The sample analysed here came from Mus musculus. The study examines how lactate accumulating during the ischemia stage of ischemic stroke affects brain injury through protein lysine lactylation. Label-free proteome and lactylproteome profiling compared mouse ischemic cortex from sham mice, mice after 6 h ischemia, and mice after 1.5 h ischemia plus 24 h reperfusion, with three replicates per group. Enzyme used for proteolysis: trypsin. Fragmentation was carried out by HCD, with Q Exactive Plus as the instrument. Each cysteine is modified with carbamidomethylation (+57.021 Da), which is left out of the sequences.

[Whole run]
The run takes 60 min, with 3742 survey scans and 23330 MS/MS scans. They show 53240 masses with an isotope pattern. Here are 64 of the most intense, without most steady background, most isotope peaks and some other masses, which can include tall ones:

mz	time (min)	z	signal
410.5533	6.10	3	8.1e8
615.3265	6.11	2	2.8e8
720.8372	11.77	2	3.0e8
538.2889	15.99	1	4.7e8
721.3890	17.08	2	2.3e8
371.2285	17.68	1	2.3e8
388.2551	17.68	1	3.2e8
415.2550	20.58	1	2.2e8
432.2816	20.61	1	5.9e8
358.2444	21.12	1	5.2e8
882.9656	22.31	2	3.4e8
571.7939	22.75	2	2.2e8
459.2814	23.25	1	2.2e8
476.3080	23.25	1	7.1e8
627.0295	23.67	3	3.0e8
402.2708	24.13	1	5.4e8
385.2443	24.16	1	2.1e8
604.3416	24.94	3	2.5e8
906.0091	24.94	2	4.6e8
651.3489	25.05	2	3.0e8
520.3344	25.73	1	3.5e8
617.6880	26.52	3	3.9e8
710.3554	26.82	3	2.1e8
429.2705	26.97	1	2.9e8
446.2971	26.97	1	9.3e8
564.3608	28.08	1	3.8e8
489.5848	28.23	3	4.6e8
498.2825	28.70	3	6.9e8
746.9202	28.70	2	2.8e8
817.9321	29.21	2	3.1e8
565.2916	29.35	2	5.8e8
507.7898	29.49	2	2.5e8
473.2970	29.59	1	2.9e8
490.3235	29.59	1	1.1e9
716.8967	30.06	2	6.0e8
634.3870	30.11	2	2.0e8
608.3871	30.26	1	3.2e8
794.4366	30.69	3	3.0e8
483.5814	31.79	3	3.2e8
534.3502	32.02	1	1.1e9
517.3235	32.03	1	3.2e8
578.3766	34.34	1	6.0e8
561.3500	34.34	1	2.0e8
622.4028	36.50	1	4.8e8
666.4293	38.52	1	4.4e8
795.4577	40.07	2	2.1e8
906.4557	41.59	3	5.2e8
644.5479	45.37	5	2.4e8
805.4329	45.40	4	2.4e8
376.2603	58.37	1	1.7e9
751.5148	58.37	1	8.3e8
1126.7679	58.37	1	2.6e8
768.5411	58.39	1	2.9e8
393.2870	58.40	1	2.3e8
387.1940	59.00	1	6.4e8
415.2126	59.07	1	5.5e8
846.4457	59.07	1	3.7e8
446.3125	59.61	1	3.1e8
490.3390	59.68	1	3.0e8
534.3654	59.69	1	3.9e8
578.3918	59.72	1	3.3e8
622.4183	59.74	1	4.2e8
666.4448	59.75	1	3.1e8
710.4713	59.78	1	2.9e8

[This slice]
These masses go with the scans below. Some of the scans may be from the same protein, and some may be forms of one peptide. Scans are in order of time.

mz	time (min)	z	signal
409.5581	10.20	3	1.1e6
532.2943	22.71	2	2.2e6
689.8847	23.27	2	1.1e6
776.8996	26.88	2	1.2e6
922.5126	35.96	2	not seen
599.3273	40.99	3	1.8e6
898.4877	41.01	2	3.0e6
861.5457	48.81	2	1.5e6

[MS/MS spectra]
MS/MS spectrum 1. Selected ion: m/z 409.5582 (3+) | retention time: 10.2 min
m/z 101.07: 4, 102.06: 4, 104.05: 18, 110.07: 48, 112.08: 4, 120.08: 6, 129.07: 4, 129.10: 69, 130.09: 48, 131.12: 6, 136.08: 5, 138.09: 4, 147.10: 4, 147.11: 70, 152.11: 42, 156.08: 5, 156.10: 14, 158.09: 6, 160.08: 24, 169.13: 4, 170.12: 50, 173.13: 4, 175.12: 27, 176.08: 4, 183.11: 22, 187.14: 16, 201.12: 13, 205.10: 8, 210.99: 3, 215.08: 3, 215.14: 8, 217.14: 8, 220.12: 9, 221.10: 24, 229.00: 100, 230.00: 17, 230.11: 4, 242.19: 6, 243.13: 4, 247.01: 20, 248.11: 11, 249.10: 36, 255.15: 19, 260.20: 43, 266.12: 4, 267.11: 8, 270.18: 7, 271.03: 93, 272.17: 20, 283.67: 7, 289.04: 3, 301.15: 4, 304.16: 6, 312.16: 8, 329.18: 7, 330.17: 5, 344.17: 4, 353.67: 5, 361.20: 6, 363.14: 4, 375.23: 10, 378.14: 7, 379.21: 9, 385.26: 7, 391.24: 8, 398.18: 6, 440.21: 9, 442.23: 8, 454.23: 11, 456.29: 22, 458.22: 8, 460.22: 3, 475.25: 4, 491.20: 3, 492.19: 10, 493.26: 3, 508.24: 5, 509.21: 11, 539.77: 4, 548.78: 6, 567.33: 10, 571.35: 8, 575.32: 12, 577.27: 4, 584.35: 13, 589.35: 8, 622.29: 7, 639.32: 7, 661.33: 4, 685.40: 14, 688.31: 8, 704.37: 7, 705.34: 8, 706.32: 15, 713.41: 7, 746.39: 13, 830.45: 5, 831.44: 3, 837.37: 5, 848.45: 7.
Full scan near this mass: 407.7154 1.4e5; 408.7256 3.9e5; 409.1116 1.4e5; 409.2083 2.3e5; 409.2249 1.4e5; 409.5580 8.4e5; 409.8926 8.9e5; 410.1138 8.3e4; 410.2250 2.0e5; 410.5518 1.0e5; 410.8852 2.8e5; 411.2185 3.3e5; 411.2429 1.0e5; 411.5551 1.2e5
Peak annotations: 147.11: y1 +K; 260.20: y2 +L; 391.24: y3 +M; 848.45: y6 +ENK[hydroxyisobutyryl]; 493.26: y7++ +H; 379.21: b3 +LQH; 508.24: b4 +E; 622.29: b5 +N; 129.10: y1-H2O; 130.09: y1-NH3; 242.19: y2-H2O; 830.45: y6-H2O; 831.44: y6-NH3; 548.78: y8-NH3++; 361.20: b3-H2O; 440.21: internal-ENK[hydroxyisobutyryl]-H2O; 458.22: internal-ENK[hydroxyisobutyryl]; 509.21: internal-QHEN; 101.07: immonium Q; 102.06: immonium E; 104.05: immonium M; 110.07: immonium H
Top hit: LQHENK[hydroxyisobutyryl]MLK
Est. probability: 0.90

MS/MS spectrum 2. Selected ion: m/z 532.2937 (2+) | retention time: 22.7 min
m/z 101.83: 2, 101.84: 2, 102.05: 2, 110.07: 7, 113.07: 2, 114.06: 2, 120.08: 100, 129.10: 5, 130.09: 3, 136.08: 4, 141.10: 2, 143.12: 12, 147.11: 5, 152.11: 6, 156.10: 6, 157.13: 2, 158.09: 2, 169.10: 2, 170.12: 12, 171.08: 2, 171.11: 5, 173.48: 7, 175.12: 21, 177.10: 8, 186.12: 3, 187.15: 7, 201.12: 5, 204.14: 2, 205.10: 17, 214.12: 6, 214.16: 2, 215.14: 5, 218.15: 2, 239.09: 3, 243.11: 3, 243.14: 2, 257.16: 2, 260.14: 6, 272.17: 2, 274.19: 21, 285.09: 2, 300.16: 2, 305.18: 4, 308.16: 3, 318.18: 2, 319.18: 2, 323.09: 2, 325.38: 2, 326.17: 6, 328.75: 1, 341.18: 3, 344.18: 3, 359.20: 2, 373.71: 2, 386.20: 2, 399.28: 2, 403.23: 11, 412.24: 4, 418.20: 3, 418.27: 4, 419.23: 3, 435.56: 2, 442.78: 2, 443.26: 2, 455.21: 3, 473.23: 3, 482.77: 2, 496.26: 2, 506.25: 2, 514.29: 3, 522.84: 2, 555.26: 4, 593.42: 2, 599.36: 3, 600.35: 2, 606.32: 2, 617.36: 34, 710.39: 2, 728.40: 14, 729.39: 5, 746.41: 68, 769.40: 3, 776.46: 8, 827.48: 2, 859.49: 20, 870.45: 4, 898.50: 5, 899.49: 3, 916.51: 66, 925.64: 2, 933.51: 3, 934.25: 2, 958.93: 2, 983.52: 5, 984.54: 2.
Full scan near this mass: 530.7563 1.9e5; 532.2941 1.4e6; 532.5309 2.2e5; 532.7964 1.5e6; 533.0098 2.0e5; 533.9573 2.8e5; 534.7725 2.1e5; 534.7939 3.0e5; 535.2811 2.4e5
Peak annotations: 175.12: y1 +R; 274.19: y2 +V; 403.23: y3 +E; 617.36: y4 +K[hydroxyisobutyryl]; 746.41: y5 +E; 373.71: y5++; 859.49: y6 +I; 916.51: y7 +G; 205.10: b2 +FG; 318.18: b3 +I; 158.09: y1-NH3; 257.16: y2-NH3; 599.36: y4-H2O; 728.40: y5-H2O; 898.50: y7-H2O; 899.49: y7-NH3; 177.10: a2; 143.12: internal-GI-CO; 171.11: internal-GI; 215.14: internal-IE-CO; 243.14: internal-IE; 326.17: internal-EK[hydroxyisobutyryl]-H2O; 344.18: internal-EK[hydroxyisobutyryl]; 455.21: internal-EK[hydroxyisobutyryl]E-H2O; 473.23: internal-EK[hydroxyisobutyryl]E; 514.29: internal-GIEK[hydroxyisobutyryl]; 102.05: immonium E; 120.08: immonium F
Top hit: FGIEK[hydroxyisobutyryl]EVR
Est. probability: 0.90

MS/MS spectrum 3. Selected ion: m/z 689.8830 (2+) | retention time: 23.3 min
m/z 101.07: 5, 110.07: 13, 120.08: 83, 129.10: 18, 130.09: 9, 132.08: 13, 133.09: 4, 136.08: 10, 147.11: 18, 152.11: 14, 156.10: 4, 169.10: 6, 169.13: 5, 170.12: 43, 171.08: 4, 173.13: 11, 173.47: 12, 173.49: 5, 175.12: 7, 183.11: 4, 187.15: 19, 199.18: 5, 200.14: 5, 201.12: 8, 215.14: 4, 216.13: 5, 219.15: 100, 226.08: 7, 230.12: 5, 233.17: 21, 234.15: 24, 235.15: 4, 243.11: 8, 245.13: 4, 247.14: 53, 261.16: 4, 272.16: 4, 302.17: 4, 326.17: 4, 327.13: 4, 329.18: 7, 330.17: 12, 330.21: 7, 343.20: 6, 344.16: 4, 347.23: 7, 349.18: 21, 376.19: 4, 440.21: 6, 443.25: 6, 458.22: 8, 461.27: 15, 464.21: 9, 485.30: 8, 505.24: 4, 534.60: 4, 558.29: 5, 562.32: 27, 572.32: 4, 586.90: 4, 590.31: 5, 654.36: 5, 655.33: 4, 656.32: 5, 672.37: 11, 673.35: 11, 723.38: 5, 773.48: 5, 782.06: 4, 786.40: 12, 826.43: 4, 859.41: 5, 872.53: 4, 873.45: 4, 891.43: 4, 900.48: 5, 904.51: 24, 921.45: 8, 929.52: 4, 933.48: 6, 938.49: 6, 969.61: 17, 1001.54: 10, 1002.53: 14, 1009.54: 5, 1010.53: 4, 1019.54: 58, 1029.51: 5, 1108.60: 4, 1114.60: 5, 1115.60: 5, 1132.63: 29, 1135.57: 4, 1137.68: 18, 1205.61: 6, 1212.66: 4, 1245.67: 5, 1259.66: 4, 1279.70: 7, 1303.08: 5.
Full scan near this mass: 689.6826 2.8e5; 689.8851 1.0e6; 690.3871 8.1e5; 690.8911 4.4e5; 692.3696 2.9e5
Peak annotations: 147.11: y1 +K; 234.15: y2 +S; 347.23: y3 +L; 461.27: y4 +N; 562.32: y5 +T; 904.51: y7 +K[hydroxyisobutyryl]Q; 1019.54: y8 +D; 1132.63: y9 +I; 1279.70: y10 +F; 247.14: b2 +VF; 129.10: y1-H2O; 130.09: y1-NH3; 216.13: y2-H2O; 330.21: y3-NH3; 673.35: y6-NH3; 1001.54: y8-H2O; 1114.60: y9-H2O; 1115.60: y9-NH3; 672.37: b5-NH3; 900.48: b7-H2O; 219.15: a2; 173.13: internal-LS-CO; 183.11: internal-LS-H2O; 201.12: internal-LS; 230.12: internal-QT; 233.17: internal-FI-CO; 261.16: internal-FI; 302.17: internal-DK[hydroxyisobutyryl]-CO; 329.18: internal-TNL; 330.17: internal-DK[hydroxyisobutyryl]; 343.20: internal-K[hydroxyisobutyryl]Q; 344.16: internal-QTN; 376.19: internal-FID; 443.25: internal-IDK[hydroxyisobutyryl]; 458.22: internal-DK[hydroxyisobutyryl]Q; 558.29: internal-K[hydroxyisobutyryl]QTN; 101.07: immonium Q; 120.08: immonium F
Top hit: VFIDK[hydroxyisobutyryl]QTNLSK
Est. probability: 0.90

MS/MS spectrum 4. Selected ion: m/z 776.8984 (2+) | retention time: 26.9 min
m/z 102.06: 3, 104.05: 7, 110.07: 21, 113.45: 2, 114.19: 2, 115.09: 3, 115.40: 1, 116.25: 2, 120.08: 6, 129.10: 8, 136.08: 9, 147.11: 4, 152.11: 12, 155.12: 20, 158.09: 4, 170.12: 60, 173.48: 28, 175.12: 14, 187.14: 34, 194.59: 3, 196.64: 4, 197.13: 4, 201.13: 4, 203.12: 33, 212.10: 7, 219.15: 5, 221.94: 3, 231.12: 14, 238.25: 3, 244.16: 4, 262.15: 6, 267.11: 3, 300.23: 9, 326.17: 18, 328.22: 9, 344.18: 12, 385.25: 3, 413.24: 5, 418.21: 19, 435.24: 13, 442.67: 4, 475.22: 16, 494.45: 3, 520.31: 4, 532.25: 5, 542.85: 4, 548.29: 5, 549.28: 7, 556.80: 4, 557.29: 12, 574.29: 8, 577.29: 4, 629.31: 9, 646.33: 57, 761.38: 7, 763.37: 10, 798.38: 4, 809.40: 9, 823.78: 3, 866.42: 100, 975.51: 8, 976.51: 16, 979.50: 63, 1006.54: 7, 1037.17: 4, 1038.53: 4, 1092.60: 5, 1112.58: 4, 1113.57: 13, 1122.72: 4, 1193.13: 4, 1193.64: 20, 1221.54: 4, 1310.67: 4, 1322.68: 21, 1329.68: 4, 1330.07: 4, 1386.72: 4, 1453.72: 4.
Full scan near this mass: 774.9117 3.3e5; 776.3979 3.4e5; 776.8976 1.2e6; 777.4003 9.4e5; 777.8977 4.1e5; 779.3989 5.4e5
Peak annotations: 175.12: y1 +R; 435.24: y3 +PY; 549.28: y4 +N; 646.33: y5 +P; 809.40: y6 +Y; 866.42: y7 +G; 979.50: y8 +L; 1193.64: y9 +K[hydroxyisobutyryl]; 1322.68: y10 +E; 1453.72: y11 +M; 231.12: b2 +VM; 574.29: b4 +EK[hydroxyisobutyryl]; 158.09: y1-NH3; 418.21: y3-NH3; 532.25: y4-NH3; 629.31: y5-NH3; 203.12: a2; 212.10: internal-PN; 300.23: internal-K[hydroxyisobutyryl]L-CO; 326.17: internal-EK[hydroxyisobutyryl]-H2O; 328.22: internal-K[hydroxyisobutyryl]L; 344.18: internal-EK[hydroxyisobutyryl]; 475.22: internal-MEK[hydroxyisobutyryl]; 102.06: immonium E; 104.05: immonium M; 136.08: immonium Y
Top hit: VMEK[hydroxyisobutyryl]LGYPNPYR
Est. probability: 0.90

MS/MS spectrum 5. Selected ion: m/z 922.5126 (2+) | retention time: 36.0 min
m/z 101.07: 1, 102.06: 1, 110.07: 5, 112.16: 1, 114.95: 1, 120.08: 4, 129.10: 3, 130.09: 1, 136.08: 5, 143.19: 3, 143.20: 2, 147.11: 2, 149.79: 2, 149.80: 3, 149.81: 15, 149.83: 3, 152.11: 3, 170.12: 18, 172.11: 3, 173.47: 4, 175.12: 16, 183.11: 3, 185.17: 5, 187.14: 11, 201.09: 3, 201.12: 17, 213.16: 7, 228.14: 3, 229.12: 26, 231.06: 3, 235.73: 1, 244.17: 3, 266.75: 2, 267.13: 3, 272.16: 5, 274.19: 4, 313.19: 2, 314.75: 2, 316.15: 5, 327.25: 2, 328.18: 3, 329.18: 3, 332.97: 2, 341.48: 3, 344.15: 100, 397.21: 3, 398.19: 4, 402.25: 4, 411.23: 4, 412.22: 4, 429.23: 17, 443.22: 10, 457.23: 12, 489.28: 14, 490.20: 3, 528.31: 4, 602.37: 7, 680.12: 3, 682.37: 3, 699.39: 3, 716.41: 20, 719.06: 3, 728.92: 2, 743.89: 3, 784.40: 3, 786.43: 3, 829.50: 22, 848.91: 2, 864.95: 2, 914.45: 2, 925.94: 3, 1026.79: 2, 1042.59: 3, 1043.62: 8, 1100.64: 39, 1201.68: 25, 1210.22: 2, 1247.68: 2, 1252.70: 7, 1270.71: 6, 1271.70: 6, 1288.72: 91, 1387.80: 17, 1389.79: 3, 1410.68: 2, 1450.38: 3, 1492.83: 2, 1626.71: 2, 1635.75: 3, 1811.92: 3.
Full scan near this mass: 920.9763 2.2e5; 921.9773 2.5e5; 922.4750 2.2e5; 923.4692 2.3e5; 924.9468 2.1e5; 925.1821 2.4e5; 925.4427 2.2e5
Peak annotations: 175.12: y1 +R; 274.19: y2 +V; 402.25: y3 +Q; 489.28: y4 +S; 602.37: y5 +L; 716.41: y6 +N; 829.50: y7 +L; 1043.62: y8 +K[hydroxyisobutyryl]; 1100.64: y9 +G; 1201.68: y10 +T; 1288.72: y11 +S; 1387.80: y12 +V; 229.12: b2 +LD; 344.15: b3 +D; 457.23: b4 +L; 699.39: y6-NH3; 1270.71: y11-H2O; 1271.70: y11-NH3; 201.12: a2; 316.15: a3; 429.23: a4; 185.17: internal-LV-CO; 213.16: internal-LV; 228.14: internal-LN; 231.06: internal-DD; 244.17: internal-GK[hydroxyisobutyryl]-CO; 272.16: internal-GK[hydroxyisobutyryl]; 329.18: internal-LSQ; 443.22: internal-DDLV; 101.07: immonium Q
Top hit: LDDLVSTGK[hydroxyisobutyryl]LNLSQVR
Est. probability: 0.90

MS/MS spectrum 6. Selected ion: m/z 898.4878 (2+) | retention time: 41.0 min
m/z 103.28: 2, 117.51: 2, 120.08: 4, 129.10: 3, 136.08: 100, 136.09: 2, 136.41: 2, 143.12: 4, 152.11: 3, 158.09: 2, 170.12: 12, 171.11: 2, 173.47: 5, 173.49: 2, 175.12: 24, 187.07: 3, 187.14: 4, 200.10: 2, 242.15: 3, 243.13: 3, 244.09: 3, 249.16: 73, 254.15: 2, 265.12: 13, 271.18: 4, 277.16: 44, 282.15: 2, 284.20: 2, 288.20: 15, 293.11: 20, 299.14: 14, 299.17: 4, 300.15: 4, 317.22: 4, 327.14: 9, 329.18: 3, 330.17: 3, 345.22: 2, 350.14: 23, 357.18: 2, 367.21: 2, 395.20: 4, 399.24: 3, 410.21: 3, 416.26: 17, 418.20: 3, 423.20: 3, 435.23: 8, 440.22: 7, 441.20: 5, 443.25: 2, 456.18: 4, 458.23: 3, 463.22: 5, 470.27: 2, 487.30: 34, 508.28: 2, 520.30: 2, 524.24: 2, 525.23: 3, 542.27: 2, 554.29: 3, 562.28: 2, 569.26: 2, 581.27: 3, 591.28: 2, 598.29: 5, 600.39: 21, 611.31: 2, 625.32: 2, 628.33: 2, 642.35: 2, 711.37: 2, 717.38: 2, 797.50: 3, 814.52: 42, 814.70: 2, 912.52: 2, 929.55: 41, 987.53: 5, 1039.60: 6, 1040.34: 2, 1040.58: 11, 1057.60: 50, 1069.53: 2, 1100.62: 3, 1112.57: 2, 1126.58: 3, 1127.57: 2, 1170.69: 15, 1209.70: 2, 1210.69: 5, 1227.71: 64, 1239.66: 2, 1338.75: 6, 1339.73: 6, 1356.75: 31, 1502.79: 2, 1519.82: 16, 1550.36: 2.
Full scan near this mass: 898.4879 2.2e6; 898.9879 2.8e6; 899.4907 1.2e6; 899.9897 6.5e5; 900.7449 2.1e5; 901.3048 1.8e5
Peak annotations: 175.12: y1 +R; 288.20: y2 +I; 416.26: y3 +Q; 487.30: y4 +A; 600.39: y5 +L; 814.52: y6 +K[hydroxyisobutyryl]; 929.55: y7 +D; 1057.60: y8 +Q; 1170.69: y9 +L; 1227.71: y10 +G; 1356.75: y11 +E; 1519.82: y12 +Y; 277.16: b2 +LY; 440.22: b3 +Y; 569.26: b4 +E; 158.09: y1-NH3; 271.18: y2-NH3; 399.24: y3-NH3; 470.27: y4-NH3; 912.52: y7-NH3; 1040.58: y8-NH3; 520.30: y8-H2O++; 1209.70: y10-H2O; 1210.69: y10-NH3; 1338.75: y11-H2O; 1339.73: y11-NH3; 1502.79: y12-NH3; 249.16: a2; 143.12: internal-GL-CO; 171.11: internal-GL; 187.07: internal-EG; 200.10: internal-AQ; 242.15: internal-LQ; 244.09: internal-QD; 265.12: internal-YE-CO; 282.15: internal-EGL-H2O; 293.11: internal-YE; 299.14: internal-YY-CO; 299.17: internal-GLQ; 300.15: internal-EGL; 327.14: internal-YY; 330.17: internal-DK[hydroxyisobutyryl]; 350.14: internal-YEG; 357.18: internal-LQD; 443.25: internal-DK[hydroxyisobutyryl]L; 456.18: internal-YYE; 458.23: internal-QDK[hydroxyisobutyryl]; 136.08: immonium Y
Top hit: LYYEGLQDK[hydroxyisobutyryl]LAQIR
Est. probability: 0.90

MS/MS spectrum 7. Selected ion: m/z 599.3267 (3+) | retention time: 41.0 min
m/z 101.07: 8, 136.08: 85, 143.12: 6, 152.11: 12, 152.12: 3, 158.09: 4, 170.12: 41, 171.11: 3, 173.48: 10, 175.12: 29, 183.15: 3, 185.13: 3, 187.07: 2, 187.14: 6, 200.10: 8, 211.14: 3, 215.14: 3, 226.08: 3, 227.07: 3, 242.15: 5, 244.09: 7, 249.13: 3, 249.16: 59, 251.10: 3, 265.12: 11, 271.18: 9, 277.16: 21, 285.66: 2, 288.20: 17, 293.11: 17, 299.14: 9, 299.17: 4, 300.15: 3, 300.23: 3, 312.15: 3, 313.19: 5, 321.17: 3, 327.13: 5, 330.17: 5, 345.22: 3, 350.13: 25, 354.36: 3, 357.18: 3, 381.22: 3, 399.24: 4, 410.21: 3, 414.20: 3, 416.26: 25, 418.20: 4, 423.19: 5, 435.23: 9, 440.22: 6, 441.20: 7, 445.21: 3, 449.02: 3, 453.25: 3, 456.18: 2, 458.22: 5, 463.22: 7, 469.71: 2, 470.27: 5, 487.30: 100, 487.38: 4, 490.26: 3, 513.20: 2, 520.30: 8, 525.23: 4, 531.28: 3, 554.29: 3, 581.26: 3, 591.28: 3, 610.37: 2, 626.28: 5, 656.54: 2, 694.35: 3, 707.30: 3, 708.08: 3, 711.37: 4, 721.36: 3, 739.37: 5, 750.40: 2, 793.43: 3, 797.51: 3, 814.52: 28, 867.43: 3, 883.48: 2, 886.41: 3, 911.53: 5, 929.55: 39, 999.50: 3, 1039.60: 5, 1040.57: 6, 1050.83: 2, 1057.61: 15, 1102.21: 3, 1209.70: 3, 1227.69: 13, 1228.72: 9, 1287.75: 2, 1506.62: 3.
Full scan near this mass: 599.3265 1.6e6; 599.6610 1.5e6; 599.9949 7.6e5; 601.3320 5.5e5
The same neutral mass as scan 6, in a different charge state and at about the same time. The peaks in common include scan 6's b3, y1, y2, y3, y4, y6, y7 and y8.
Peak annotations: 175.12: y1 +R; 288.20: y2 +I; 416.26: y3 +Q; 487.30: y4 +A; 814.52: y6 +K[hydroxyisobutyryl]L; 929.55: y7 +D; 1057.61: y8 +Q; 277.16: b2 +LY; 440.22: b3 +Y; 626.28: b5 +EG; 739.37: b6 +L; 867.43: b7 +Q; 158.09: y1-NH3; 271.18: y2-NH3; 399.24: y3-NH3; 470.27: y4-NH3; 911.53: y7-H2O; 1039.60: y8-H2O; 1040.57: y8-NH3; 520.30: y8-H2O++; 1209.70: y10-H2O; 721.36: b6-H2O; 249.16: a2; 711.37: a6; 185.13: internal-LA; 187.07: internal-EG; 200.10: internal-AQ; 242.15: internal-LQ; 244.09: internal-QD; 265.12: internal-YE-CO; 293.11: internal-YE; 299.14: internal-YY-CO; 299.17: internal-GLQ; 313.19: internal-LAQ; 327.13: internal-YY; 330.17: internal-DK[hydroxyisobutyryl]; 350.13: internal-YEG; 357.18: internal-LQD; 414.20: internal-GLQD; 456.18: internal-YYE; 458.22: internal-QDK[hydroxyisobutyryl]; 463.22: internal-YEGL; 101.07: immonium Q; 136.08: immonium Y
Top hit: LYYEGLQDK[hydroxyisobutyryl]LAQIR
Est. probability: 0.90

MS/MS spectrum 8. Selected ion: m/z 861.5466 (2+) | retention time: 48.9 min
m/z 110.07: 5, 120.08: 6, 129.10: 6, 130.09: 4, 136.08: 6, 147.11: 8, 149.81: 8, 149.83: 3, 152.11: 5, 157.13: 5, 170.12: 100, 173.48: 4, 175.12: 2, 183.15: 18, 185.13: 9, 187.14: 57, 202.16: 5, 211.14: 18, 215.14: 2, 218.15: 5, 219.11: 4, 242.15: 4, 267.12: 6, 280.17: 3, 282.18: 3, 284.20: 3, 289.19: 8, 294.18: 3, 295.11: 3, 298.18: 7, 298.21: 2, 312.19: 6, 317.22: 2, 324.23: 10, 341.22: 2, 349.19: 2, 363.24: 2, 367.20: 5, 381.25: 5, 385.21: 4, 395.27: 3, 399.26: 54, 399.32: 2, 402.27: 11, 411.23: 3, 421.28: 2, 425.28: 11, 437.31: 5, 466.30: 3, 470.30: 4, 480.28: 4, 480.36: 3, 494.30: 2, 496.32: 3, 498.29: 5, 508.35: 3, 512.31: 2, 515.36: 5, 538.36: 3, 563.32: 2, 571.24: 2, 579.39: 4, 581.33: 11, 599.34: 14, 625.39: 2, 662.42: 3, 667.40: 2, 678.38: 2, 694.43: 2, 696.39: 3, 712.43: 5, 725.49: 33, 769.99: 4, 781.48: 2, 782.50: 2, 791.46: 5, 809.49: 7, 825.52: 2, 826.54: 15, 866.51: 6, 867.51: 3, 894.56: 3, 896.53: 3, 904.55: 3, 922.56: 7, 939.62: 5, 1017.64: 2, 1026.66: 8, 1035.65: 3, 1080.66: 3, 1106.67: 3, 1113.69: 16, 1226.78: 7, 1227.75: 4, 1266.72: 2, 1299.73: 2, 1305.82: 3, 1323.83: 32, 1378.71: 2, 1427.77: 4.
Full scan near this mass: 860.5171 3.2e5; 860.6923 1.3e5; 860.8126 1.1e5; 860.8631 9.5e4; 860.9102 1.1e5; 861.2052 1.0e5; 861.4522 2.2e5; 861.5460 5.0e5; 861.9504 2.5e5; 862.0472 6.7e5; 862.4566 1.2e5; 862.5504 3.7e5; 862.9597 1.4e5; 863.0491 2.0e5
Peak annotations: 147.11: y1 +K; 218.15: y2 +A; 289.19: y3 +A; 402.27: y4 +L; 515.36: y5 +I; 725.49: y7 +PL; 826.54: y8 +T; 939.62: y9 +L; 1026.66: y10 +S; 1113.69: y11 +S; 1226.78: y12 +L; 1323.83: y13 +P; 662.42: y13++; 185.13: b2 +LA; 399.26: b3 +K[hydroxyisobutyryl]; 496.32: b4 +P; 129.10: y1-H2O; 130.09: y1-NH3; 1305.82: y13-H2O; 381.25: b3-H2O; 157.13: a2; 280.17: internal-PLS-H2O; 294.18: internal-LTP-H2O; 298.18: internal-PLS; 298.21: internal-ILA; 312.19: internal-LTP; 324.23: internal-PLI; 385.21: internal-PLSS; 425.28: internal-K[hydroxyisobutyryl]PL; 437.31: internal-PLIL; 498.29: internal-PLSSL; 508.35: internal-PLILA; 512.31: internal-K[hydroxyisobutyryl]PLS; 579.39: internal-PLILAA; 599.34: internal-PLSSLT
Top hit: LAK[hydroxyisobutyryl]PLSSLTPLILAAK
Est. probability: 0.45
Close rivals: LAK[hydroxyisobutyryl]PLSSLTPLIIAAK, probability 0.45

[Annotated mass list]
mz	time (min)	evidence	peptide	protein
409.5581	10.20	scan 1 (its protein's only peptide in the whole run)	LQHENK[hydroxyisobutyryl]MLK	Hook3 (rests on one peptide)
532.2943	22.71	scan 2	FGIEK[hydroxyisobutyryl]EVR	Hgs
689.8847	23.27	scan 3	VFIDK[hydroxyisobutyryl]QTNLSK	Celf1 (or a close relative)
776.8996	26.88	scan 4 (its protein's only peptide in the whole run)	VMEK[hydroxyisobutyryl]LGYPNPYR	Fech (rests on one peptide)
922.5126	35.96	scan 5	LDDLVSTGK[hydroxyisobutyryl]LNLSQVR	Ddx1
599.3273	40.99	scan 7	LYYEGLQDK[hydroxyisobutyryl]LAQIR	Hgs
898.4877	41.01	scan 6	LYYEGLQDK[hydroxyisobutyryl]LAQIR	Hgs
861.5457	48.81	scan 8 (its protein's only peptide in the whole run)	LAK[hydroxyisobutyryl]PLSSLTPLILAAK (I or L uncertain)	Pak2 (or a close relative) (rests on one peptide)

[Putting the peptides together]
- Scans 2, 6 and 7: 2 peptides of Hepatocyte growth factor-regulated tyrosine kinase substrate (Hgs, Q99LI8). These scans cover residues 203-210 and 463-476 of its 775 residues.